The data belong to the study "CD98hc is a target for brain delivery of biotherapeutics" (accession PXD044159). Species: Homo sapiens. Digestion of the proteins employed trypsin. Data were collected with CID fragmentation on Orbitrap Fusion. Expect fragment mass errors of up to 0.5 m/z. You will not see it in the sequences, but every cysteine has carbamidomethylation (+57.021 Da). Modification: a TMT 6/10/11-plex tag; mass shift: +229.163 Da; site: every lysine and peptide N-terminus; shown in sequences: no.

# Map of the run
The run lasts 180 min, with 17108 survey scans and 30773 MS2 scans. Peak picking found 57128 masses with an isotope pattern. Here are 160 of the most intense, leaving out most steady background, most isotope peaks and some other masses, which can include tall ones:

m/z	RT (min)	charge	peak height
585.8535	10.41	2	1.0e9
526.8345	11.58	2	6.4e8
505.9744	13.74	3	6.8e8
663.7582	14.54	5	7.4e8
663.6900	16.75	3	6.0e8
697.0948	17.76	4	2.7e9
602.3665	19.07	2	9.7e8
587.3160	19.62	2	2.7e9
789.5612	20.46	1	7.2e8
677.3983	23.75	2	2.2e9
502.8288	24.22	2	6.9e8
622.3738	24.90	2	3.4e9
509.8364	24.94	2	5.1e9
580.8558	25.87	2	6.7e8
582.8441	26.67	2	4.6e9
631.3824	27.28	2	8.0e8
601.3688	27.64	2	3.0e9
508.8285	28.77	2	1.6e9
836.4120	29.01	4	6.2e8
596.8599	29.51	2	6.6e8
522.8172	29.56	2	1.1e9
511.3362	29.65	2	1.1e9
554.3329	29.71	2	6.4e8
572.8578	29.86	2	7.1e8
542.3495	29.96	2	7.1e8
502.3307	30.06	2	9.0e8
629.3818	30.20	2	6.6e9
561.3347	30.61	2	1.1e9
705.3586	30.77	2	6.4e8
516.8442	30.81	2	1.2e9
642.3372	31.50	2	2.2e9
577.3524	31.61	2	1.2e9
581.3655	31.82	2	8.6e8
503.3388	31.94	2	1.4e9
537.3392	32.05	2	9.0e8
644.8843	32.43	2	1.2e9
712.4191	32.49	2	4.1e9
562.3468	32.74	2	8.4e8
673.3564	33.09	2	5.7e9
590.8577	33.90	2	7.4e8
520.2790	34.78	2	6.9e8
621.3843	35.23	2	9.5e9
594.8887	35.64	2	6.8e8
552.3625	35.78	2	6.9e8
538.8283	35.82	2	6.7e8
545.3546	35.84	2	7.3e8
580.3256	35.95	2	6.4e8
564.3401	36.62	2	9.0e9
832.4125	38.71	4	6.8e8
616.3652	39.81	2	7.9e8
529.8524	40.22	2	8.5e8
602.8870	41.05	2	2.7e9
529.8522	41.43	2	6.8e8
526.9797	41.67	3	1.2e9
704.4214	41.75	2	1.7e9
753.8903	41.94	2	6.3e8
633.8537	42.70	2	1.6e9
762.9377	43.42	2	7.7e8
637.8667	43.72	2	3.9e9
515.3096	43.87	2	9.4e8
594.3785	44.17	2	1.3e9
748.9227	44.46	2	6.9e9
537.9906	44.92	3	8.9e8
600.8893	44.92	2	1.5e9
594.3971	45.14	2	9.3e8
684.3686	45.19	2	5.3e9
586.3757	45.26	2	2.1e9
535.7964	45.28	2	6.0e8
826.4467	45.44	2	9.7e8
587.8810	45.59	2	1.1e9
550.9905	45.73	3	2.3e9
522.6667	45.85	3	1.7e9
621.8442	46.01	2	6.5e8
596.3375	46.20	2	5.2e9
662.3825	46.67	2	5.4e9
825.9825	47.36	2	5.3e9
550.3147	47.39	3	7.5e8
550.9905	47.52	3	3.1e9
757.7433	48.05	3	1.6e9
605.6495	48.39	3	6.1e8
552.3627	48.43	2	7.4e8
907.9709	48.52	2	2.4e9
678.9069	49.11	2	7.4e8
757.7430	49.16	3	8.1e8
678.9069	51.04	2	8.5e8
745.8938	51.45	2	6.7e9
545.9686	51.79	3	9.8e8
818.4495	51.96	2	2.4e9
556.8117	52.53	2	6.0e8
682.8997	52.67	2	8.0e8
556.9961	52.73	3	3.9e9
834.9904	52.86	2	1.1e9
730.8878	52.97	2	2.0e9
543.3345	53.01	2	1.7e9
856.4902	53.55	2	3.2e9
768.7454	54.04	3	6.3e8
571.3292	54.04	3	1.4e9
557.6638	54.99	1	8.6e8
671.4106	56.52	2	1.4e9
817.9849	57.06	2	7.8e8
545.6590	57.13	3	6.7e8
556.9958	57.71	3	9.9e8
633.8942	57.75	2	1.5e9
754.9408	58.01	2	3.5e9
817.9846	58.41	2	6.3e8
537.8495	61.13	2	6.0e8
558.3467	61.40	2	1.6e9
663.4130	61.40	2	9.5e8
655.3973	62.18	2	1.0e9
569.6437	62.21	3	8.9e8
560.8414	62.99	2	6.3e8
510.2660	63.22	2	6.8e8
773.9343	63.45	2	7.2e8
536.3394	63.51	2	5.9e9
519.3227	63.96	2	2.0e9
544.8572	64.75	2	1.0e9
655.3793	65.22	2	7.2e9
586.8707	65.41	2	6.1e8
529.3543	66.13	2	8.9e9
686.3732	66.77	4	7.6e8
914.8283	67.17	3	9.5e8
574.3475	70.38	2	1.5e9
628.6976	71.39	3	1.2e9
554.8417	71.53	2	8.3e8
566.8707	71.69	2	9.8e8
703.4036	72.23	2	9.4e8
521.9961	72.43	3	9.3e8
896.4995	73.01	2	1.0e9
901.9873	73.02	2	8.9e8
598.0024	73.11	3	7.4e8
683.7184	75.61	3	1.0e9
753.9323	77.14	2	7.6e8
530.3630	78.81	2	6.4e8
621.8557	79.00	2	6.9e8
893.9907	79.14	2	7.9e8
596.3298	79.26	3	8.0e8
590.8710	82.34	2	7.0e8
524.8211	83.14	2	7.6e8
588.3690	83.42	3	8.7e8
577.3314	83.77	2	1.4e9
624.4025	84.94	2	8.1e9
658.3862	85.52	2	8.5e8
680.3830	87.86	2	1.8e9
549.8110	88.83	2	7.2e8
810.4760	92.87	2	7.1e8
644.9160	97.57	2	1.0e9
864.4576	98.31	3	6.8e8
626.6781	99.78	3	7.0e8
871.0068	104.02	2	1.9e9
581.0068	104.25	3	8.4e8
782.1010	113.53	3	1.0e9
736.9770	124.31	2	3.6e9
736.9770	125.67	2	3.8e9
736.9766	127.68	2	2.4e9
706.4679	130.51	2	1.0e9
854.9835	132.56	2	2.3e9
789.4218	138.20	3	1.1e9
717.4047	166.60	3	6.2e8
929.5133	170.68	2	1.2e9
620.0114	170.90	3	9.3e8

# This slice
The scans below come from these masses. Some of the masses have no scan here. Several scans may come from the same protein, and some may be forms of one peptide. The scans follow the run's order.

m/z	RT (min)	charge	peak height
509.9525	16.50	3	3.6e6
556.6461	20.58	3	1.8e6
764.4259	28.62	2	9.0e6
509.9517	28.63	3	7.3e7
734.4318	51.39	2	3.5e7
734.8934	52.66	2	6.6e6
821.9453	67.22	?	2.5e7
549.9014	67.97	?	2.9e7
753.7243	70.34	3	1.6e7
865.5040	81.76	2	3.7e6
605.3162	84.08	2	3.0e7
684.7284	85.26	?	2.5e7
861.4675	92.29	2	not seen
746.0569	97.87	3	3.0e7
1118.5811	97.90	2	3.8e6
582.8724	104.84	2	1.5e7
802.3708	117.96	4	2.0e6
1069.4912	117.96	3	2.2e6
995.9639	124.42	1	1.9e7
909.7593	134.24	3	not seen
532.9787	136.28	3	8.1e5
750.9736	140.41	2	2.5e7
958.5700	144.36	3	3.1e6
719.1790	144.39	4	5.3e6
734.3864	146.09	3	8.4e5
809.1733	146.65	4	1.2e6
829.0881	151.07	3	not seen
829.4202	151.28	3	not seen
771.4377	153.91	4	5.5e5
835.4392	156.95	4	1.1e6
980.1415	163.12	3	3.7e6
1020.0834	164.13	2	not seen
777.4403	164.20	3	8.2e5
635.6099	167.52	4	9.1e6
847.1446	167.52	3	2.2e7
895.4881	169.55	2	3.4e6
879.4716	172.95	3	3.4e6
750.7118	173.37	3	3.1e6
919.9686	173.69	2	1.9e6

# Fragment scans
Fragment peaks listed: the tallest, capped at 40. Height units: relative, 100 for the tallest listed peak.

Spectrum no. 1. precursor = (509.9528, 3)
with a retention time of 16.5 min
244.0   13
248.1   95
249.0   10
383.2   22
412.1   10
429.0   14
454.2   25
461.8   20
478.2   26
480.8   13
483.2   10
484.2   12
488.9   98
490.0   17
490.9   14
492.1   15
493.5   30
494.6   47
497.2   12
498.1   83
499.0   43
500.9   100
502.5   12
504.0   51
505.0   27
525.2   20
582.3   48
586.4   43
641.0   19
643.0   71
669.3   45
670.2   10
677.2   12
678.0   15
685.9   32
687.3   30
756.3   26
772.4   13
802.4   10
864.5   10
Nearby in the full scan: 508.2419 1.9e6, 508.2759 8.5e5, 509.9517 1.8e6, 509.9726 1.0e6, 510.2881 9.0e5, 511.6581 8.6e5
Sequence: SGVLSVSSGAAAHR
How sure: confident, 99%
Next best: n/a
Source protein: Laminin subunit alpha-4 (LAMA4, Q16363)
Matched peaks: y(3) (383.2), y(4) (454.2), b(9)-H2O 2+ (493.5), b(9) 2+ (502.5), p-H2O 3+ (504.0), y(5) (525.2), y(6) (582.3), b(4) (586.4), y(7) (669.3), y(7) isotope (670.2), b(13) 2+ (677.2), y(8) (756.3), b(6) (772.4)

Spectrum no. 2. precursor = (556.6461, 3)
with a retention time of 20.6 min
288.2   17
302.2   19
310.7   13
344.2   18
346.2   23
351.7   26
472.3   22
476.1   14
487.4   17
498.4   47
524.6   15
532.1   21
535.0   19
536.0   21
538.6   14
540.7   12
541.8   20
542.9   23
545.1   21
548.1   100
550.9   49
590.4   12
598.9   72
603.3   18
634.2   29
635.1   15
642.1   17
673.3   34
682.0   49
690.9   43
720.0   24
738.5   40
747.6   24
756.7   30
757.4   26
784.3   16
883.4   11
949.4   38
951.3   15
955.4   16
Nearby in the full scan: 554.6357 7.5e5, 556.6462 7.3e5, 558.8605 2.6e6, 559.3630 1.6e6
Sequence: RPHVFESNPSIR
How sure: confident, 98%
Next best: n/a
Source protein: Nuclear respiratory factor 1 (NRF1, Q16656)
Matched peaks: y(2) (288.2), b(3) 2+ (310.7), y(4) (472.3), b(6) 2+ (498.4), y(9) 2+ (524.6), b(7) 2+ (541.8), p-H2O 3+ (550.9), b(8) 2+ (598.9), b(3)-NH3 (603.3), y(11) 2+ (642.1), y(6) (673.3), b(10)-H2O 2+ (682.0), b(10) 2+ (690.9), b(11)-H2O 2+ (738.5), b(11) 2+ (747.6), y(8) (949.4)

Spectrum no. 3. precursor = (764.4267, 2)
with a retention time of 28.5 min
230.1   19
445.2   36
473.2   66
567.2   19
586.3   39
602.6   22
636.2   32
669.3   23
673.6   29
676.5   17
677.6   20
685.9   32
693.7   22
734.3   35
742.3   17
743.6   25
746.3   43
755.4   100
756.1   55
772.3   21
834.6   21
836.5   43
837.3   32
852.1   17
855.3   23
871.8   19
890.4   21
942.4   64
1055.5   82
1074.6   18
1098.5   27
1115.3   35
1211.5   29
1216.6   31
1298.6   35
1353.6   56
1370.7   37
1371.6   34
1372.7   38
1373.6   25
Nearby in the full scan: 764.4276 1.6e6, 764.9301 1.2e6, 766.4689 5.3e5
Same neutral mass as scan 1, at another charge, but 12 min later. The peaks in common include that scan's b(4), b(6) and y(7).
Sequence: SGVLSVSSGAAAHR
How sure: confident, 99%
Next best: n/a
Source protein: Laminin subunit alpha-4 (LAMA4, Q16363)
Matched peaks: a(3) (445.2), b(3) (473.2), b(4) (586.3), y(7) (669.3), p-H2O 2+ (755.4), b(6) (772.3), y(9) (855.3), y(10) (942.4), y(11) (1055.5), b(10) (1074.6), y(13) (1211.5), b(12) (1216.6), b(13) (1353.6)

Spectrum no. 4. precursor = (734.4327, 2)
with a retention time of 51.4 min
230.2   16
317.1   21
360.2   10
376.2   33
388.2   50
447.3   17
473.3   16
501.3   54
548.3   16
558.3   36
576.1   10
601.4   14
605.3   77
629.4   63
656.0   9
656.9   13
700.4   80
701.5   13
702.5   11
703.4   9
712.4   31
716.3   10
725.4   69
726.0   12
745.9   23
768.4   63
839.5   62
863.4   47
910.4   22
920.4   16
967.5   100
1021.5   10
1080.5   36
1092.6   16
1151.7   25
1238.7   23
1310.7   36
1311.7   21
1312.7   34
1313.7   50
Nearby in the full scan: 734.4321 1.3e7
Sequence: SALGAAYGTAK
How sure: confident, 99%
Next best: n/a
Source protein: V-type proton ATPase 16 kDa proteolipid subunit c (ATP6V0C, P27449)
Matched peaks: b(1) (317.1), a(2) (360.2), y(1) (376.2), b(2) (388.2), y(2) (447.3), a(3) (473.3), b(3) (501.3), y(3) (548.3), b(4) (558.3), y(4) (605.3), b(5) (629.4), b(6) (700.4), b(6) isotope (701.5), p-H2O 2+ (725.4), y(5) (768.4), y(6) (839.5), b(7) (863.4), y(7) (910.4), b(8) (920.4), y(8) (967.5), b(9) (1021.5), y(9) (1080.5), b(10) (1092.6), y(10) (1151.7)

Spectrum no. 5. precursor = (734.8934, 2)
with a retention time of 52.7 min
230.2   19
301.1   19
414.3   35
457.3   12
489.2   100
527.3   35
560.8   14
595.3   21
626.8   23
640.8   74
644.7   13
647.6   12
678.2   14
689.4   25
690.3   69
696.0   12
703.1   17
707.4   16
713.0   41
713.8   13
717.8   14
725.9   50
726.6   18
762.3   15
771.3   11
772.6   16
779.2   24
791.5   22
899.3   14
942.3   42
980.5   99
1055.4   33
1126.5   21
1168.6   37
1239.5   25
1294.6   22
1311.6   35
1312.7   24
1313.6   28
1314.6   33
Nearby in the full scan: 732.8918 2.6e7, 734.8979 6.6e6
Sequence: LNLHSADWQR
How sure: confident, 98%
Next best: n/a
Source protein: Dystrophin (DMD, P11532)
Matched peaks: b(2) (457.3), y(3) (489.2), b(4)-H2O (689.4), b(4)-NH3 (690.3), b(4) (707.4), p-H2O 2+ (725.9), y(6) (762.3), y(7) (899.3), b(7) (980.5), y(9) (1126.5), b(9) (1294.6)

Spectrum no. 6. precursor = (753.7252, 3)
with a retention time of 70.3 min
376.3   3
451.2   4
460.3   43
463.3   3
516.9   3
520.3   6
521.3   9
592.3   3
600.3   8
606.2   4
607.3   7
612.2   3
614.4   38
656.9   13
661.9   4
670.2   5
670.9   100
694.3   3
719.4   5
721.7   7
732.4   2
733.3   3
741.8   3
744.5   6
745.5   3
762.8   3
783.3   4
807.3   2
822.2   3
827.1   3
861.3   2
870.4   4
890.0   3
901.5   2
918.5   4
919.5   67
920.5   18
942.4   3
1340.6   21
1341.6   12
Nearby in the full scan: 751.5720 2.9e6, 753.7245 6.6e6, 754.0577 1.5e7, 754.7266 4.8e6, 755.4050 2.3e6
Sequence: LAHACGSDWIPAGSSGSK
How sure: confident, 99%
Next best: n/a
Source protein: Neurochondrin (NCDN, Q9UBB6)
Matched peaks: y(1) (376.3), y(8) 2+ (460.3), y(2) (463.3), y(9) 2+ (516.9), y(3) (520.3), b(8) 2+ (521.3), y(4) (607.3), b(9) 2+ (614.4), b(10)-H2O 2+ (661.9), b(10) 2+ (670.9), y(5) (694.3), b(11) 2+ (719.4), y(6)-H2O (733.3), b(13) 2+ (783.3), b(14) 2+ (827.1), b(15) 2+ (870.4), b(16)-H2O 2+ (890.0), y(8)-H2O (901.5), y(8) (919.5), y(8) isotope (920.5), b(17) 2+ (942.4), b(10) (1340.6), b(10) isotope (1341.6)

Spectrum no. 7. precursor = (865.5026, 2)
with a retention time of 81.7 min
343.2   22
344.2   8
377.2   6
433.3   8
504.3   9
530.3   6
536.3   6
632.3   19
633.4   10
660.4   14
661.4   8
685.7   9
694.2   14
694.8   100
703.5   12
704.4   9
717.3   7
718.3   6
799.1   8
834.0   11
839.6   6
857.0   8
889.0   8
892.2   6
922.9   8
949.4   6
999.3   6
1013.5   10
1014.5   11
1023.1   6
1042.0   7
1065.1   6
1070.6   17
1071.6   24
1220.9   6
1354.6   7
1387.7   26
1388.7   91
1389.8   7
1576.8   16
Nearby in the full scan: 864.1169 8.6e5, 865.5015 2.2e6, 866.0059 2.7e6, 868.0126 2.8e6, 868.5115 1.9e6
Sequence: LPGYGPGGVAGAAGK
How sure: confident, 99%
Next best: n/a
Source protein: a variant or close relative of Elastin (ELN, P15502)
Matched peaks: b(1) (343.2), y(2) (433.3), y(3) (504.3), y(5) (632.3), y(5) isotope (633.4), b(4) (660.4), b(4) isotope (661.4), y(14) 2+ (694.8), y(6) (703.5), b(5) (717.3), y(10) (1013.5), y(11) (1070.6), b(14) (1354.6), y(14) (1387.7)

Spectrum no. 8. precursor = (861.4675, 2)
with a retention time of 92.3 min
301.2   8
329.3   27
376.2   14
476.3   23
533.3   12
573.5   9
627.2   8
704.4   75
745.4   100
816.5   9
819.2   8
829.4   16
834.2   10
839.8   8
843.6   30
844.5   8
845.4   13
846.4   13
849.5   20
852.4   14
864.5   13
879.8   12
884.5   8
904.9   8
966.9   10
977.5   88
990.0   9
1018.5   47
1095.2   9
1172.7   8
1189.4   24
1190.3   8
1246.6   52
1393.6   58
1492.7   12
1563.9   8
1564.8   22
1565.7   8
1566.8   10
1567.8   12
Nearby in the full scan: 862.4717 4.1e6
Sequence: VFGPDLCPGSSK
How sure: confident, 99%
Next best: n/a
Source protein: Protein eva-1 homolog C (EVA1C, P58658)
Matched peaks: a(1) (301.2), b(1) (329.3), y(1) (376.2), b(2) (476.3), b(3) (533.3), y(5) (704.4), b(5) (745.4), y(6)-H2O (846.4), p-H2O 2+ (852.4), y(6) (864.5), y(7) (977.5), b(7) (1018.5), b(9) (1172.7), y(9) (1189.4), y(9) isotope (1190.3), y(10) (1246.6), y(11) (1393.6)

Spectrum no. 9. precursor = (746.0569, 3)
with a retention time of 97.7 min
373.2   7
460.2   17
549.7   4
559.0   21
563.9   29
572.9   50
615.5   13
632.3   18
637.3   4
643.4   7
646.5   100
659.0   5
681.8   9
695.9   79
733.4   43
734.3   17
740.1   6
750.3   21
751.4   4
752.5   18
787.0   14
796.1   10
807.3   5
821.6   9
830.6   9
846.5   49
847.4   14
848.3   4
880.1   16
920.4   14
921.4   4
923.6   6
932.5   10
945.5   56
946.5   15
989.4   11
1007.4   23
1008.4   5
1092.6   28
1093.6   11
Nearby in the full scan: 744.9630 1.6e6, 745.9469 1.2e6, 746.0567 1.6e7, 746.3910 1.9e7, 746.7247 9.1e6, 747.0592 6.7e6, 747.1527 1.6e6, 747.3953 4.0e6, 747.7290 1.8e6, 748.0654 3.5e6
Sequence: QYNDGLSHFVISSVSPTR
How sure: confident, 99%
Next best: n/a
Source protein: Laminin subunit alpha-4 (LAMA4, Q16363)
Matched peaks: y(3) (373.2), y(4) (460.2), b(8) 2+ or y(16) 3+ (572.9), y(11) 2+ (615.5), b(9)-H2O 2+ (637.3), b(9) 2+ (646.5), y(12) 2+ (659.0), b(10) 2+ (695.9), y(7) (733.4), y(7) isotope (734.3), p-H2O 3+ (740.1), b(4) (750.3), b(4) isotope (751.4), b(11) 2+ (752.5), b(12)-H2O 2+ (787.0), b(12) 2+ (796.1), b(5) (807.3), b(13)-H2O 2+ (830.6), y(8) (846.5), y(8) isotope (847.4), b(14)-H2O 2+ (880.1), b(6) (920.4), b(6) isotope (921.4), b(15)-H2O 2+ (923.6), b(15) 2+ (932.5), y(9) (945.5), y(9) isotope (946.5), b(7)-H2O (989.4), b(7) (1007.4), b(7) isotope (1008.4), y(10) (1092.6), y(10) isotope (1093.6)

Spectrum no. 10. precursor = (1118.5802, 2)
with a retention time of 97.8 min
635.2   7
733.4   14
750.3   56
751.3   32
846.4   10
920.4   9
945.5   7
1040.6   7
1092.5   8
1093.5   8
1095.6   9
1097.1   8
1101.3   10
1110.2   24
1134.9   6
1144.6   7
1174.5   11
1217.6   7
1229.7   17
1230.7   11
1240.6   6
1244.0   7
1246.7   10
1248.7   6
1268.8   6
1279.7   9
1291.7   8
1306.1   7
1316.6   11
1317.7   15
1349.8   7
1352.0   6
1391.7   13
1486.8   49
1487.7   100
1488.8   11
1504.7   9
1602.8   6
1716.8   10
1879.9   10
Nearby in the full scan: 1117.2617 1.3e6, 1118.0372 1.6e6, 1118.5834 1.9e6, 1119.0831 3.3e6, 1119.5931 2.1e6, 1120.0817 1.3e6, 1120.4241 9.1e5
The same neutral mass as scan 9, at another charge and at about the same time. The peaks in common include that scan's b(4), b(6), y(8), y(9) and y(10).
Sequence: QYNDGLSHFVISSVSPTR
How sure: probable, 90%
Next best: n/a
Source protein: Laminin subunit alpha-4 (LAMA4, Q16363)
Matched peaks: b(3) (635.2), y(7) or b(4)-NH3 (733.4), b(4) (750.3), b(4) isotope (751.3), y(8) (846.4), b(6) (920.4), y(9) (945.5), y(10) (1092.5), b(8) (1144.6), y(11) (1229.7), y(11) isotope (1230.7), b(9) (1291.7), y(12) (1316.6), y(14) (1486.8)

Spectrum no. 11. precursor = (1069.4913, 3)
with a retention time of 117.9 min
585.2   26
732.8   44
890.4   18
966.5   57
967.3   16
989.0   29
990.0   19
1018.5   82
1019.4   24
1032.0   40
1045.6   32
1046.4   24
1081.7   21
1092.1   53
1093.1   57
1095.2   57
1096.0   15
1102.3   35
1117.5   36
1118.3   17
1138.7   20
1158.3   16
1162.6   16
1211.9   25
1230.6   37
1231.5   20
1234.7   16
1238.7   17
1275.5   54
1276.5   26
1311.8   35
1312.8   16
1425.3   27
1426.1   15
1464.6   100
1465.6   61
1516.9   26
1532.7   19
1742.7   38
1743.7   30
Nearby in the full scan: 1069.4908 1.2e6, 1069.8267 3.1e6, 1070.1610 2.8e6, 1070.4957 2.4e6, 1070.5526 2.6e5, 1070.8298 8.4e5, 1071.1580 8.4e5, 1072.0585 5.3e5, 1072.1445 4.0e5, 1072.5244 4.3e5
Sequence: GAPQFCQPCPCPLPHLANFAESCYR
How sure: confident, 99%
Next best: n/a
Source protein: Laminin subunit alpha-4 (LAMA4, Q16363)
Matched peaks: y(4) (585.2), y(12) 2+ (732.8), b(6) (890.4), y(16) 2+ (966.5), b(15) 2+ (989.0), b(7) (1018.5), b(7) isotope (1019.4), b(16) 2+ (1045.6), y(8) (1046.4), y(18) 2+ (1095.2), y(9) (1117.5), y(9) isotope (1118.3), b(19) 2+ (1211.9), y(10) (1230.6), y(10) isotope (1231.5), b(9) (1275.5), b(9) isotope (1276.5), b(21) 2+ (1311.8), y(23) 2+ (1425.3), y(12) (1464.6), y(12) isotope (1465.6), b(24) 2+ (1516.9), b(11) (1532.7), b(13) (1742.7), b(13) isotope (1743.7)

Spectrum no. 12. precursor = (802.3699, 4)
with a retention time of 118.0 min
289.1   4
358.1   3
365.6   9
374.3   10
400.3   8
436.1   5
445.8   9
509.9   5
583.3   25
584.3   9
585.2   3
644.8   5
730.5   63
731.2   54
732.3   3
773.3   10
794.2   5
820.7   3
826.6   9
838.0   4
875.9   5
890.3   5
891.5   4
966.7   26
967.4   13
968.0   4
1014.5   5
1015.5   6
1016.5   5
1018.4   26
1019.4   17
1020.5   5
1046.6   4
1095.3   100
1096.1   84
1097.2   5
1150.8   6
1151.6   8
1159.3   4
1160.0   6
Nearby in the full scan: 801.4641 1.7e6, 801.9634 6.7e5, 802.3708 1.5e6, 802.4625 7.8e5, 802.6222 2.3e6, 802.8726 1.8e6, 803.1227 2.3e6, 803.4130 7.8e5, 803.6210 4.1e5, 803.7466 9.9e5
Same neutral mass as scan 11, at another charge and at about the same time. The peaks in common include scan 11's b(6), b(7), y(16) 2+ and y(18) 2+.
Sequence: GAPQFCQPCPCPLPHLANFAESCYR
How sure: probable, 90%
Next best: n/a
Source protein: Laminin subunit alpha-4 (LAMA4, Q16363)
Matched peaks: b(2) (358.1), b(5) 2+ (365.6), b(6) 2+ (445.8), b(4) (583.3), b(4) isotope (584.3), y(16) 3+ (644.8), b(5) or y(18) 3+ (730.5), y(19) 3+ (773.3), y(20) 3+ (826.6), y(14) 2+ (838.0), b(6) (890.3), b(6) isotope (891.5), y(16) 2+ (966.7), b(7) (1018.4), b(7) isotope (1019.4), y(18) 2+ (1095.3), y(19) 2+ (1159.3)

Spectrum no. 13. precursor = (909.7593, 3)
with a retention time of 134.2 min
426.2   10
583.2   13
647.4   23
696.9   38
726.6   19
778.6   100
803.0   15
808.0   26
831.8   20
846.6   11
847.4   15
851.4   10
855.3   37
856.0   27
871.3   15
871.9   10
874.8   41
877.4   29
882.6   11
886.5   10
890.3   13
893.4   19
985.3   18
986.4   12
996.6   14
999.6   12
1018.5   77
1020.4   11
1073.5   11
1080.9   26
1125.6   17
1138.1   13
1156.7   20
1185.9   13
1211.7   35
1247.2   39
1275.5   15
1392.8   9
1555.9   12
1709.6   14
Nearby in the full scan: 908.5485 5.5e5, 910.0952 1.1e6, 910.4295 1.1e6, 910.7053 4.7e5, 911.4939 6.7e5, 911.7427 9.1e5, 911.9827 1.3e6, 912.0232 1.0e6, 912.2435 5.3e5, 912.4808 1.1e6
Compared with scan 12, this peptide measures about 479.19 Da lighter. The peaks in common include that scan's b(4), b(6) and b(7). Shifted by that mass, divided by the ion's charge: scan 12's y(16) 2+ to 726.6 (y(13) 2+ here), y(18) 2+ to 855.3 (y(15) 2+ here).
Sequence: GAPQFCQPCPCPLPHLANFAES
How sure: confident, 99%
Next best: n/a
Source protein: Laminin subunit alpha-4 (LAMA4, Q16363)
Matched peaks: b(4) (583.2), y(13) 2+ (726.6), y(15) 2+ (855.3), y(8)-NH3 (871.3), b(13) 2+ (871.9), b(6) (890.3), y(9) (985.3), y(9) isotope (986.4), y(17) 2+ (999.6), b(7) (1018.5), b(17) 2+ (1080.9), b(18) 2+ (1138.1), y(20) 2+ (1185.9), b(19) 2+ (1211.7), b(20) 2+ (1247.2), b(9) (1275.5), y(15) (1709.6)

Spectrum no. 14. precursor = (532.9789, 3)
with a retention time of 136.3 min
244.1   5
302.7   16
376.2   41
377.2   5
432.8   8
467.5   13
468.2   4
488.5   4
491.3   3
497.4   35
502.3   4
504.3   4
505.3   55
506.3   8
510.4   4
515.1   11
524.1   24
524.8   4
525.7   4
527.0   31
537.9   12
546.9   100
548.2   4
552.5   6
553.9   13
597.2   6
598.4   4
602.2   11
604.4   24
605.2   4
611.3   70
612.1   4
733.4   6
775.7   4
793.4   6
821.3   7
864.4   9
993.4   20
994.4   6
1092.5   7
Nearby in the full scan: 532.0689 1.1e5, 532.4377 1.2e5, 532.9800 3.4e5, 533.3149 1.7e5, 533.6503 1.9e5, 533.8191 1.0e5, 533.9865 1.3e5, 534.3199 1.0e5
Sequence: FQVFNIQDK
How sure: probable, 95%
Next best: n/a
Source protein: Protein mab-21-like 4 (MAB21L4, Q08AI8)
Matched peaks: b(3) 2+ (302.7), y(1) (376.2), y(2) (491.3), y(6) 2+ (497.4), b(2) (505.3), b(2) isotope (506.3), p-H2O 3+ (527.0), y(7)-H2O 2+ (537.9), y(7) 2+ (546.9), b(7) 2+ (553.9), b(3) (604.4), b(3) isotope (605.2), b(8) 2+ or y(8) 2+ (611.3), b(4)-H2O (733.4), y(6) (993.4), y(6) isotope (994.4), y(7) (1092.5)

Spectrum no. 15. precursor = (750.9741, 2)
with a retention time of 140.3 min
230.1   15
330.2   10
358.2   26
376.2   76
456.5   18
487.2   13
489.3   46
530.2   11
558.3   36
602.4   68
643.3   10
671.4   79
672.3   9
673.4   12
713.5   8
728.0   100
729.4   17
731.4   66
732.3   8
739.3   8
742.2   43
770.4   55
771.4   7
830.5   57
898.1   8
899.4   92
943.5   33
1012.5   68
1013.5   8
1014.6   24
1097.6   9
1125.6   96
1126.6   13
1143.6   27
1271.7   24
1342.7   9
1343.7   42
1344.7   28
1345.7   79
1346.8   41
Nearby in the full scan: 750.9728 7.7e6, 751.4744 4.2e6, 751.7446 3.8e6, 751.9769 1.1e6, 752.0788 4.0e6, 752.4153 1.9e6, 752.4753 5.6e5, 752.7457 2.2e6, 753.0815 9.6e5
Sequence: EELANLLIK
How sure: probable, 90%
Next best: GELIQELIK (unlikely, 5%)
The fragments do not clearly separate these candidates.
Source protein: NACHT, LRR and PYD domains-containing protein 4 (NLRP4, Q96MN2)
Matched peaks for the leading candidate: y(1)-H2O or y(4) 2+ (358.2), y(1) (376.2), y(2) (489.3), y(3) (602.4), b(4) (672.3), p-H2O 2+ (742.2), b(6) (899.4), b(7) (1012.5), b(7) isotope (1013.5), a(8) (1097.6), b(8) (1125.6), b(8) isotope (1126.6)

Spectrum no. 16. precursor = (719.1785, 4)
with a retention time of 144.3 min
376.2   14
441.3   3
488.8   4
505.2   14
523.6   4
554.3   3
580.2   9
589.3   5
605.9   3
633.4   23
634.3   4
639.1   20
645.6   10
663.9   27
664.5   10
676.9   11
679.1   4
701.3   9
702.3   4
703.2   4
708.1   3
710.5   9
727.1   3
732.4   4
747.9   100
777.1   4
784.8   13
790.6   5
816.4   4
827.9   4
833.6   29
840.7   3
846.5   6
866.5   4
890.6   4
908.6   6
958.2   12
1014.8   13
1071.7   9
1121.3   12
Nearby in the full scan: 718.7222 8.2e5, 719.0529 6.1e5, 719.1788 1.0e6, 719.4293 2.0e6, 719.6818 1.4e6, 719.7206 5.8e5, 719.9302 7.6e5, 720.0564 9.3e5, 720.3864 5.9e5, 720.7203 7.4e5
Sequence: AIELEAIKPTYQVLNVQEK
How sure: probable, 90%
Next best: n/a
Source protein: Nostrin (NOSTRIN, Q8IVI9)
Matched peaks: y(1) (376.2), y(2) (505.2), y(3) (633.4), y(3) isotope (634.3), b(8) 2+ (663.9), y(4) (732.4), b(16) 3+ (747.9), y(5) (846.5), b(12) 2+ (908.6), b(13) 2+ (958.2), b(14) 2+ (1014.8), b(15) 2+ (1071.7), b(16) 2+ (1121.3)

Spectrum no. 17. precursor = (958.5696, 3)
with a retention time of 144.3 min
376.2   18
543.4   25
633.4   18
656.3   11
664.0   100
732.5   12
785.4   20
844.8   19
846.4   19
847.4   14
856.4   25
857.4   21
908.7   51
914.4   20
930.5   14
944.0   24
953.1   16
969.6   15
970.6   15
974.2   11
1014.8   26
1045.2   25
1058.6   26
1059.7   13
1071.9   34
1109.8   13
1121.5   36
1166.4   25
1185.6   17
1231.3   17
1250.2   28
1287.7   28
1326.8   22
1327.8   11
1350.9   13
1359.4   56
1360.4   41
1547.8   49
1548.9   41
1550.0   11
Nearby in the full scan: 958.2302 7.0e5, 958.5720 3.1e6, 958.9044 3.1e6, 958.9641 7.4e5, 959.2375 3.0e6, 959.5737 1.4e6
Same neutral mass as scan 16, in a different charge state and at about the same time. Recurring here: scan 16's b(12) 2+, b(14) 2+, b(15) 2+, b(16) 2+, y(1), y(3), y(4) and y(5).
Sequence: AIELEAIKPTYQVLNVQEK
How sure: confident, 99%
Next best: n/a
Source protein: Nostrin (NOSTRIN, Q8IVI9)
Matched peaks: y(1) (376.2), b(3) (543.4), y(3) (633.4), b(4) (656.3), b(8) 2+ (664.0), y(4) (732.5), b(5) (785.4), b(11) 2+ (844.8), y(5) (846.4), b(6) (856.4), b(12) 2+ (908.7), y(12)-H2O 2+ (944.0), y(12) 2+ (953.1), b(7) (969.6), b(14) 2+ (1014.8), y(14) 2+ (1045.2), y(7) (1058.6), y(7) isotope (1059.7), b(15) 2+ (1071.9), y(15) 2+ (1109.8), b(16) 2+ (1121.5), y(16) 2+ (1166.4), b(17) 2+ (1185.6), b(18) 2+ (1250.2), y(18) 2+ (1287.7), b(8) (1326.8), b(8) isotope (1327.8), y(11) (1547.8), y(11) isotope (1548.9)

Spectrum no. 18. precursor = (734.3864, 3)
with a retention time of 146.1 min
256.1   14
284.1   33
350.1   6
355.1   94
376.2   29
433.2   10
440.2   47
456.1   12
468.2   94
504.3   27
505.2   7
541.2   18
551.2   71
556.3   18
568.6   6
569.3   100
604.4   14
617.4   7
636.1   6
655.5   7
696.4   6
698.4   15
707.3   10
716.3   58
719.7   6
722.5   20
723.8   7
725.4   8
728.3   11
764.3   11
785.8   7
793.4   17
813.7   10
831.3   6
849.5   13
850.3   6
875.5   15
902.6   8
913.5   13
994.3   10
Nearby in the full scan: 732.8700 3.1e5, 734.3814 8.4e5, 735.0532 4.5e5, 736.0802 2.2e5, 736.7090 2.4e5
Sequence: NLVTAFSNMDDM(ox)LQK
How sure: confident, 99%
Next best: n/a
Source protein: Collagen alpha-1(XV) chain (COL15A1, P39059)
Matched peaks: y(1) (376.2), b(2)-NH3 or y(5) 2+ (440.2), y(2) (504.3), y(2) isotope (505.2), b(3) (556.3), b(9) 2+ (604.4), y(3) (617.4), y(4) (764.3), b(13) 2+ (849.5), b(6) (875.5), b(14) 2+ (913.5), y(6) (994.3)

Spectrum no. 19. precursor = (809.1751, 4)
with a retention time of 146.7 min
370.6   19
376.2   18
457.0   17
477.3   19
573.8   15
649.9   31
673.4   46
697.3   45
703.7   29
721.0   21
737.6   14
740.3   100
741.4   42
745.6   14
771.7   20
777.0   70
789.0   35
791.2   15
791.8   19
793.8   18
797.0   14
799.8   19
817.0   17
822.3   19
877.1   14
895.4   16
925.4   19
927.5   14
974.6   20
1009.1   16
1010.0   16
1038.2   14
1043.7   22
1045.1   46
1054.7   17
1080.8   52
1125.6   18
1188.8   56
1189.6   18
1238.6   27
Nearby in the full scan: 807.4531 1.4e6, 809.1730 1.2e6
Sequence: IILYYTEPGSHVSQEAAAFSVPVMTHR as its M+1 isotope
How sure: possible, 60%
Next best: n/a
Source protein: Collagen alpha-1(XV) chain (COL15A1, P39059), if the peptide is right
Matched peaks: y(20) 3+ (703.7), y(6) (740.3), y(6) isotope (741.4), b(5) (895.4), b(16) 2+ (1010.0), b(17) 2+ (1045.1), y(20) 2+ (1054.7), b(18) 2+ (1080.8), b(7) (1125.6), b(20)-H2O 2+ (1188.8)

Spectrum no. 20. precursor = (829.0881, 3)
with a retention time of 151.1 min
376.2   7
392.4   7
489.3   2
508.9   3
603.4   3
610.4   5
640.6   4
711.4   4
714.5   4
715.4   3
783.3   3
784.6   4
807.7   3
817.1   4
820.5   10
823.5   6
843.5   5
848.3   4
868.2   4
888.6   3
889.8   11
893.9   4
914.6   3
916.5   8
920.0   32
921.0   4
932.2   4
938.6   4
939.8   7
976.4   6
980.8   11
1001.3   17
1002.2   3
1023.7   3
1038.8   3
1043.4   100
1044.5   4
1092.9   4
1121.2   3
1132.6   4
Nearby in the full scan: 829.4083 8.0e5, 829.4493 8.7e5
Sequence: SLPEETMDFMVQHTSFK
How sure: probable, 90%
Next best: n/a
Source protein: Sulfotransferase 1A3 (SULT1A3, P0DMM9)
Matched peaks: y(1) (376.2), y(3) (610.4), y(4) (711.4), b(14) 2+ (938.6), b(8) (1132.6)

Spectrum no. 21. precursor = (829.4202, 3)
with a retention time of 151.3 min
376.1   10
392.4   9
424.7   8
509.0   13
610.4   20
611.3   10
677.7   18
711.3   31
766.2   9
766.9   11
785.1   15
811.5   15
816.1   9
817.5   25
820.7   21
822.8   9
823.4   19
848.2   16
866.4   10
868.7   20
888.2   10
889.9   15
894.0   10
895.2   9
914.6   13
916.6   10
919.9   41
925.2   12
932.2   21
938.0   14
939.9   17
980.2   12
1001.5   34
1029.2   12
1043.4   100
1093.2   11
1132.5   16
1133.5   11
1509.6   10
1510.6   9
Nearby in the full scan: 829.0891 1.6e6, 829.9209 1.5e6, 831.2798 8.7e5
Sequence: SLPEETMDFMVQHTSFK as its M+1 isotope
How sure: likely, 75%
Next best: SLPEETMDFMVQ(deam)HTSFK (unlikely, 10%)
The 1 Da shift has two readings: isotope or deamidation.
Source protein: Sulfotransferase 1A3 (SULT1A3, P0DMM9)
Matched peaks for the leading candidate: y(1) (376.1), y(5) 2+ (424.7), y(3) (610.4), y(3) isotope (611.3), y(9) 2+ (677.7), y(4) (711.3), b(13) 2+ (888.2), y(14) 2+ (980.2), b(8) (1132.5), b(8) isotope (1133.5), b(11) (1509.6), b(11) isotope (1510.6)

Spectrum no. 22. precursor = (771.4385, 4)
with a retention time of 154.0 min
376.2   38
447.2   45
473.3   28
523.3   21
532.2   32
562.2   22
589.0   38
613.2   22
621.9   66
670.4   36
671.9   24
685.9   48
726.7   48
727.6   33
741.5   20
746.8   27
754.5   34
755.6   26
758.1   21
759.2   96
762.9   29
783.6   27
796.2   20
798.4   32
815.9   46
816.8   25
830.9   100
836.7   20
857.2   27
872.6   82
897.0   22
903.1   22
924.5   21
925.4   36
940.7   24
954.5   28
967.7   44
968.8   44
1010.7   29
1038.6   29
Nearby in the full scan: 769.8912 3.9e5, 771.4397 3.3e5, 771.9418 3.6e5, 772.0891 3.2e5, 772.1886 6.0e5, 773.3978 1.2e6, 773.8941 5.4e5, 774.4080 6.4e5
Sequence: RPELTETADQFILYLGSKN(deam)AK
How sure: confident, 98%
Next best: n/a
Source protein: Laminin subunit alpha-4 (LAMA4, Q16363)
Matched peaks: y(1) (376.2), y(2) (447.2), y(3) (562.2), y(7) 2+ (589.0), b(9) 2+ (621.9), b(10) 2+ (685.9), b(11) 2+ (759.2), y(10) 2+ (783.6), b(12) 2+ (815.9), y(11) 2+ (857.2), b(13) 2+ (872.6), b(15) 2+ (1010.7), b(7)-H2O (1038.6)

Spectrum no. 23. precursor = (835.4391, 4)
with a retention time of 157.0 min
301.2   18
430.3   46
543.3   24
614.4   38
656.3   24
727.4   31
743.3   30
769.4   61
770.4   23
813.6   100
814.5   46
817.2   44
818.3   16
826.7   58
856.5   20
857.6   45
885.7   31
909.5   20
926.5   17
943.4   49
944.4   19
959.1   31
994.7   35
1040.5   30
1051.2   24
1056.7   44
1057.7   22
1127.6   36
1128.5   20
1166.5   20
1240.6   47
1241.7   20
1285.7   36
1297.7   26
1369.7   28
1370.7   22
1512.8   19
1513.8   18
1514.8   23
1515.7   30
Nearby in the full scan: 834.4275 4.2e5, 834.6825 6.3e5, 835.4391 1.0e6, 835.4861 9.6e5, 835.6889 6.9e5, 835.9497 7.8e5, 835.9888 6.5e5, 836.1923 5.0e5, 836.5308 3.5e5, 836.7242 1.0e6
Sequence: ESPLLPAATELAFHTVNCSALNAEELRR
How sure: probable, 90%
Next best: n/a
Source protein: DnaJ homolog subfamily C member 13 (DNAJC13, O75165)
Matched peaks: b(3) (543.3), b(4) (656.3), b(5) (769.4), b(5) isotope (770.4), y(14) 2+ (817.2), y(23) 3+ (857.6), y(15) 2+ (885.7), a(7) (909.5), y(16) 2+ (959.1), y(17) 2+ (994.7), y(18) 2+ (1051.2), y(20) 2+ (1166.5), y(23) 2+ (1285.7), y(13)-NH3 (1514.8)

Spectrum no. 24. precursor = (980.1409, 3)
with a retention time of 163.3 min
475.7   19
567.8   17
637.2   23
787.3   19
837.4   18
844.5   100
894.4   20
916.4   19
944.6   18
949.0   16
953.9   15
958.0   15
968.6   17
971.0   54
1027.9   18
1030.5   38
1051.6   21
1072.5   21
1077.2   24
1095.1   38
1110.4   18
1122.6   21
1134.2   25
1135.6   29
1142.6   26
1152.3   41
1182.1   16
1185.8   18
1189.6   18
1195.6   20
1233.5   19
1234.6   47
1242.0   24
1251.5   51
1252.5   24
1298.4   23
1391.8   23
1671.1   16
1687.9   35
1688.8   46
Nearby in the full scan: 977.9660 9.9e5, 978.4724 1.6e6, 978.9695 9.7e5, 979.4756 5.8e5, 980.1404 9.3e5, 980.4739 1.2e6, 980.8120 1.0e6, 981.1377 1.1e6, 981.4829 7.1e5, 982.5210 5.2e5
Sequence: NPMTNYTTVPQELMDHSISPFMR
How sure: probable, 90%
Next best: n/a
Source protein: Sulfotransferase 1A3 (SULT1A3, P0DMM9)
Matched peaks: b(6) 2+ (475.7), y(5) (637.2), b(5) (787.3), y(7) (837.4), y(14) 2+ (844.5), y(15) 2+ (894.4), b(14)-H2O 2+ (916.4), y(16) 2+ (944.6), b(16) 2+ (1051.6), y(9)-NH3 (1072.5), b(17) 2+ (1095.1), b(18)-H2O 2+ (1142.6), b(8) (1152.3), b(19) 2+ (1195.6), b(9)-H2O (1233.5), b(20)-H2O 2+ or b(9)-NH3 (1234.6), b(9) (1251.5), b(9) isotope (1252.5), y(22) 2+ (1298.4), y(14) (1687.9)

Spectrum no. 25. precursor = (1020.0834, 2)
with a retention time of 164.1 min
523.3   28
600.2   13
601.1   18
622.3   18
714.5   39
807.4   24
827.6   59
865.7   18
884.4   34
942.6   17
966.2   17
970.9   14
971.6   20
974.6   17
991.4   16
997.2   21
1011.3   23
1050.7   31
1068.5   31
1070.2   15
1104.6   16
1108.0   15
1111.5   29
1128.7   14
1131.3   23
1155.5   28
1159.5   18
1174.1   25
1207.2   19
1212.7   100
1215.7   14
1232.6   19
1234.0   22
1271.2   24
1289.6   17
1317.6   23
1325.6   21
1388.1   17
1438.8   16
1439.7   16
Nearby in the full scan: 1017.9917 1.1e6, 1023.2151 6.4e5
Sequence: EIELIGSGGFGQVFK
How sure: confident, 99%
Next best: n/a
Source protein: Interferon-induced, double-stranded RNA-activated protein kinase (EIF2AK2, P19525)
Matched peaks: y(2) (523.3), y(3) (622.3), b(4) (714.5), y(5) (807.4), b(6) (884.4), b(7) (971.6), y(8) (1068.5), y(9) (1155.5), y(10) (1212.7), b(10) (1232.6), b(11) (1289.6), y(11) (1325.6), y(12) (1438.8), y(12) isotope (1439.7)

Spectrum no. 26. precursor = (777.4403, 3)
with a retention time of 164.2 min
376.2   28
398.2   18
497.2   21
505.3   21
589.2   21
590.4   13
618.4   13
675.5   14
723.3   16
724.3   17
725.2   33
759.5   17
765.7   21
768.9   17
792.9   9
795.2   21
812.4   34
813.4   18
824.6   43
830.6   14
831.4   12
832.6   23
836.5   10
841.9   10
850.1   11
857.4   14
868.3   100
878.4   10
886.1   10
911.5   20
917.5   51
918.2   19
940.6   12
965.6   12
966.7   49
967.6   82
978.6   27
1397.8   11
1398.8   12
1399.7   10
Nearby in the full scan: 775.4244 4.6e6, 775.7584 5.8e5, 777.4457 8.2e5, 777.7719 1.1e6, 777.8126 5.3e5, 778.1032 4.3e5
Sequence: AGAGLGGVPGVGGLGVSAGAVVPQPG
How sure: possible, 60%
Next best: n/a
Source protein: Elastin (ELN, P15502), if the peptide is right
Matched peaks: y(4) (398.2), y(5) (497.2), b(15) 2+ (675.5), y(8) (724.3), b(16) 2+ (725.2), b(17)-H2O 2+ (759.5), b(17) 2+ (768.9), b(8) (812.4), b(8) isotope (813.4), b(19) 2+ (832.6), b(20) 2+ (868.3), b(21) 2+ (917.5)

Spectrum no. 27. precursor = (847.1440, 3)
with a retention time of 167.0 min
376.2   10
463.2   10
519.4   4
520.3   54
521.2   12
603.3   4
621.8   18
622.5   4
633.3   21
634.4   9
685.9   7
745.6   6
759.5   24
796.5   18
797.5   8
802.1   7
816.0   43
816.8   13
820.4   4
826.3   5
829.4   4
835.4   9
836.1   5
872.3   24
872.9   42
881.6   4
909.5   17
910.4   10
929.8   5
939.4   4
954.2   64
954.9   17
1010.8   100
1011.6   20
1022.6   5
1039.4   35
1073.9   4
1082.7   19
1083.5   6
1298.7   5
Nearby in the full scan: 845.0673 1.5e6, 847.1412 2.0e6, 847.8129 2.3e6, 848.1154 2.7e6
Relative to scan 22, this peptide measures about 543.31 Da lighter. Recurring here: that scan's b(9) 2+, b(10) 2+, b(11) 2+, b(12) 2+, b(13) 2+, b(15) 2+ and y(1).
Sequence: RPELTETADQFILYLGSK
How sure: confident, 99%
Next best: n/a
Source protein: Laminin subunit alpha-4 (LAMA4, Q16363)
Matched peaks: y(1) (376.2), y(2) (463.2), y(3) (520.3), y(3) isotope (521.2), b(9) 2+ (621.8), y(4) (633.3), y(4) isotope (634.4), b(10) 2+ (685.9), b(11) 2+ (759.5), y(5) (796.5), y(5) isotope (797.5), b(12) 2+ (816.0), b(13) 2+ (872.9), y(6) (909.5), y(6) isotope (910.4), b(14) 2+ (954.2), b(15) 2+ (1010.8), y(7) (1022.6), b(16) 2+ or b(7)-NH3 (1039.4), b(17) 2+ (1082.7)

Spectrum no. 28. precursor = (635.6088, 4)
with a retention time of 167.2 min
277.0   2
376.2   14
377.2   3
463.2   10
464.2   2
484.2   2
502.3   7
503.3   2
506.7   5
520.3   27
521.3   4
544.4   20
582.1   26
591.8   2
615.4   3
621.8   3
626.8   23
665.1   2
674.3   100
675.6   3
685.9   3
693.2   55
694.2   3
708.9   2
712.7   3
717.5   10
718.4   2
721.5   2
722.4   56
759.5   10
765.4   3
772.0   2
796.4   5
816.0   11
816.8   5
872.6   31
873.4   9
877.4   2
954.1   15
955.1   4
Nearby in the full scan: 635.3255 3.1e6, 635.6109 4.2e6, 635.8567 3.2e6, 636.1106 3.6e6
Same neutral mass as scan 27, in a different charge state and at about the same time. The peaks in common include scan 27's b(11) 2+, b(12) 2+, b(13) 2+, b(14) 2+, y(1), y(2), y(3) and y(5).
Sequence: RPELTETADQFILYLGSK
How sure: confident, 99%
Next best: n/a
Source protein: Laminin subunit alpha-4 (LAMA4, Q16363)
Matched peaks: y(1) (376.2), y(1) isotope (377.2), y(2) (463.2), y(2) isotope (464.2), y(3)-H2O (502.3), y(3)-H2O isotope (503.3), y(3) (520.3), y(3) isotope (521.3), y(4)-H2O (615.4), b(9) 2+ (621.8), b(10) 2+ (685.9), b(11) 2+ (759.5), y(5) (796.4), b(12) 2+ (816.0), b(13) 2+ (872.6), b(14) 2+ (954.1)

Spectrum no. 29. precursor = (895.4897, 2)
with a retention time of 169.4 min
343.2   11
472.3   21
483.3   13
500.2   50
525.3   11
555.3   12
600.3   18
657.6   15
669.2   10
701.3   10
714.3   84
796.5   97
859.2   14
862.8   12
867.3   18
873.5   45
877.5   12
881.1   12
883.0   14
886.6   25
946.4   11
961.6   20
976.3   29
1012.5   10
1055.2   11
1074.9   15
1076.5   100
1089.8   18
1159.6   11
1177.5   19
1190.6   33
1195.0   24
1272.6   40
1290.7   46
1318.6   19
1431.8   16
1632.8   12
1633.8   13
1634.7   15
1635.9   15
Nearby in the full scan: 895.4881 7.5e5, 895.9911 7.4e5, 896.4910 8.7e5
Sequence: ELQTIFDTLPPMR
How sure: confident, 99%
Next best: n/a
Source protein: Dystrophin (DMD, P11532)
Matched peaks: b(2) (472.3), y(4)-NH3 (483.3), y(4) (500.2), b(3) (600.3), b(4) (701.3), y(6) (714.3), b(5)-H2O (796.5), p-H2O 2+ (886.6), b(6) (961.6), y(8) (976.3), b(7) (1076.5), y(9) (1089.8), b(8)-H2O (1159.6), b(8) (1177.5), y(10) (1190.6), b(9)-H2O (1272.6), b(9) (1290.7), y(11) (1318.6), y(12) (1431.8)

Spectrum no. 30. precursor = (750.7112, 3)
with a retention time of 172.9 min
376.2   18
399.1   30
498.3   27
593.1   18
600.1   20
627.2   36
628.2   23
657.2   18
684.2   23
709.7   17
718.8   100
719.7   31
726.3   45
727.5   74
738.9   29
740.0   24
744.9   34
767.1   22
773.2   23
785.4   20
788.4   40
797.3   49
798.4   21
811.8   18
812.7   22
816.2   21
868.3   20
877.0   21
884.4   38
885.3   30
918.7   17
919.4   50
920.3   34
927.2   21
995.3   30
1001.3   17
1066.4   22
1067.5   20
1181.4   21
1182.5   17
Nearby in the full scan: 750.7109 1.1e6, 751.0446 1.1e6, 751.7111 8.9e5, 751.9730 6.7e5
Sequence: IQVSMMFDGQSAVEVHSR
How sure: confident, 99%
Next best: n/a
Source protein: Laminin subunit alpha-4 (LAMA4, Q16363)
Matched peaks: y(3) (399.1), y(4) or y(9)-NH3 2+ (498.3), y(11) 2+ (593.1), y(5) (627.2), b(4) or y(12)-H2O 2+ (657.2), b(10) 2+ (684.2), y(6) (726.3), b(11) 2+ (727.5), p-H2O 3+ (744.9), b(5) (788.4), y(7) (797.3), y(7) isotope (798.4), b(13) 2+ (812.7), b(14) 2+ (877.0), y(8) (884.4), b(6) (919.4), b(6) isotope (920.3), b(16) 2+ or y(9)-NH3 (995.3), b(7) (1066.4), b(8) (1181.4), b(8) isotope (1182.5)

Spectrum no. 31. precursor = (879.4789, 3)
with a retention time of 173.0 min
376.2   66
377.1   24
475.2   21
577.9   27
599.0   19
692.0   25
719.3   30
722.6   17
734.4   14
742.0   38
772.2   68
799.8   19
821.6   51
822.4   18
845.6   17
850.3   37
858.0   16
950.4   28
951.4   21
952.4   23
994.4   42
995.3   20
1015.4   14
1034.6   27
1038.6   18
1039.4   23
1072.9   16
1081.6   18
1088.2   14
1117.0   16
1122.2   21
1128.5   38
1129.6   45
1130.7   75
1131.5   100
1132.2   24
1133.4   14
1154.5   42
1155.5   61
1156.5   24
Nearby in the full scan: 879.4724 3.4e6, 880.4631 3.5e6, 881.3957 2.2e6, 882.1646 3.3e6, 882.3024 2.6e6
Sequence: VNAAMNGQLPFAVVGSMDEVK as its M+1 isotope
How sure: probable, 85%
Next best: n/a
Source protein: Septin-10 (SEPTIN10, Q9P0V9)
Matched peaks: y(1) (376.2), y(1) isotope (377.1), y(2) (475.2), y(4) (719.3), b(12) 2+ (722.6), b(13) 2+ (772.2), b(14) 2+ (821.6), y(5) (850.3), y(7) (994.4), y(7) isotope (995.3), b(8) (1015.4), y(19)-H2O 2+ (1088.2), b(9) (1128.5), b(20) 2+ (1130.7), y(20) 2+ (1154.5)

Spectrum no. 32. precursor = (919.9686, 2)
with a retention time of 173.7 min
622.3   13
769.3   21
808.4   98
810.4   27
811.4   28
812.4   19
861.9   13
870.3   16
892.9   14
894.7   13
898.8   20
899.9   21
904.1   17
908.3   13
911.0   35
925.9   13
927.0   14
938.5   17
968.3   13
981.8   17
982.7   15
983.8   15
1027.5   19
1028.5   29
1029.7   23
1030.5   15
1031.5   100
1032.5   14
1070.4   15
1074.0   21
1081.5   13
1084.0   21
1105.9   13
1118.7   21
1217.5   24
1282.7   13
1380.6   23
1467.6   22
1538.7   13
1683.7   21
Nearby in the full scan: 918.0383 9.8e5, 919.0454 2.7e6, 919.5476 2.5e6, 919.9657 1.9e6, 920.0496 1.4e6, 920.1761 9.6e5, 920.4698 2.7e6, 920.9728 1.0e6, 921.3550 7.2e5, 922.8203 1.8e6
Sequence: AASYFFDGSGYAVVR
How sure: probable, 90%
Next best: n/a
Source protein: Laminin subunit alpha-4 (LAMA4, Q16363)
Matched peaks: b(4) (622.3), b(5) (769.3), y(8) (808.4), p-H2O 2+ (911.0), b(7) (1031.5), b(7) isotope (1032.5), y(10) (1070.4), y(11) (1217.5), y(12) (1380.6), y(13) (1467.6), y(14) (1538.7)

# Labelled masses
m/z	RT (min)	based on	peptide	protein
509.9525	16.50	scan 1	SGVLSVSSGAAAHR	LAMA4
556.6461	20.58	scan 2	RPHVFESNPSIR	NRF1
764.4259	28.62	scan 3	SGVLSVSSGAAAHR	LAMA4
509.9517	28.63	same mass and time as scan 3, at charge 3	SGVLSVSSGAAAHR	LAMA4
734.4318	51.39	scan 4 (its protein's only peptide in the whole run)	SALGAAYGTAK	ATP6V0C (rests on one peptide)
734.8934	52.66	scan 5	LNLHSADWQR	DMD
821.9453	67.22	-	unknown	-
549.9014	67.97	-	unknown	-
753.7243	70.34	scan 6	LAHACGSDWIPAGSSGSK	NCDN
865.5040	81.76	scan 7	LPGYGPGGVAGAAGK	a variant or close relative of ELN
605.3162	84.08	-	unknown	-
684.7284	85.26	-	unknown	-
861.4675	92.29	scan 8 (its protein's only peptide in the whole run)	VFGPDLCPGSSK	EVA1C (rests on one peptide)
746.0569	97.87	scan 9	QYNDGLSHFVISSVSPTR	LAMA4
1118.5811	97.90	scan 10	QYNDGLSHFVISSVSPTR	LAMA4
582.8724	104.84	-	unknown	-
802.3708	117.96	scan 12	GAPQFCQPCPCPLPHLANFAESCYR	LAMA4
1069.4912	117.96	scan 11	GAPQFCQPCPCPLPHLANFAESCYR	LAMA4
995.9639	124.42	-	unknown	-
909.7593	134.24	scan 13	GAPQFCQPCPCPLPHLANFAES	LAMA4
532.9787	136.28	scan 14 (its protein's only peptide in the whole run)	FQVFNIQDK	MAB21L4 (rests on one peptide)
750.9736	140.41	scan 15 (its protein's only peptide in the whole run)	EELANLLIK	NLRP4 (rests on one peptide)
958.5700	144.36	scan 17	AIELEAIKPTYQVLNVQEK	NOSTRIN
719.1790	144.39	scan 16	AIELEAIKPTYQVLNVQEK	NOSTRIN
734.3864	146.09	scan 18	NLVTAFSNMDDM(ox)LQK	COL15A1
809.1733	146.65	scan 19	IILYYTEPGSHVSQEAAAFSVPVMTHR as its M+1 isotope (uncertain)	COL15A1, if the peptide is right
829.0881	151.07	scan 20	SLPEETMDFMVQHTSFK	SULT1A3
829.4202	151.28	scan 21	SLPEETMDFMVQHTSFK as its M+1 isotope (uncertain)	SULT1A3
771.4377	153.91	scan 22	RPELTETADQFILYLGSKN(deam)AK	LAMA4
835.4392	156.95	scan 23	ESPLLPAATELAFHTVNCSALNAEELRR	DNAJC13
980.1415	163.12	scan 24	NPMTNYTTVPQELMDHSISPFMR	SULT1A3
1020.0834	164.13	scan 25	EIELIGSGGFGQVFK	EIF2AK2
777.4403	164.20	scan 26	AGAGLGGVPGVGGLGVSAGAVVPQPG (uncertain)	ELN, if the peptide is right
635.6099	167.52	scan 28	RPELTETADQFILYLGSK	LAMA4
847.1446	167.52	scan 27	RPELTETADQFILYLGSK	LAMA4
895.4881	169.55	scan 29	ELQTIFDTLPPMR	DMD
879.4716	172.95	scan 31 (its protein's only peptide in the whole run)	VNAAMNGQLPFAVVGSMDEVK as its M+1 isotope	SEPTIN10 (rests on one peptide)
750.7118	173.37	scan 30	IQVSMMFDGQSAVEVHSR	LAMA4
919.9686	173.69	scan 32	AASYFFDGSGYAVVR	LAMA4

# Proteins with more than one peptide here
- Scans 1, 3, 9, 10, 11, 12, 13, 22, 27, 28, 30 and 32: 8 peptides of Laminin subunit alpha-4 (LAMA4, Q16363). These scans cover residues 124-148, 296-309, 832-849, 871-891, 1047-1061 and 1306-1323 of its 1823 residues.
- Scans 5 and 29: 2 peptides of Dystrophin (DMD, P11532). These scans cover residues 931-943 and 2918-2927 of its 3685 residues.
- Scans 20, 21 and 24: 2 peptides of Sulfotransferase 1A3 (SULT1A3, P0DMM9). These scans cover residues 214-230 and 235-257 of its 295 residues.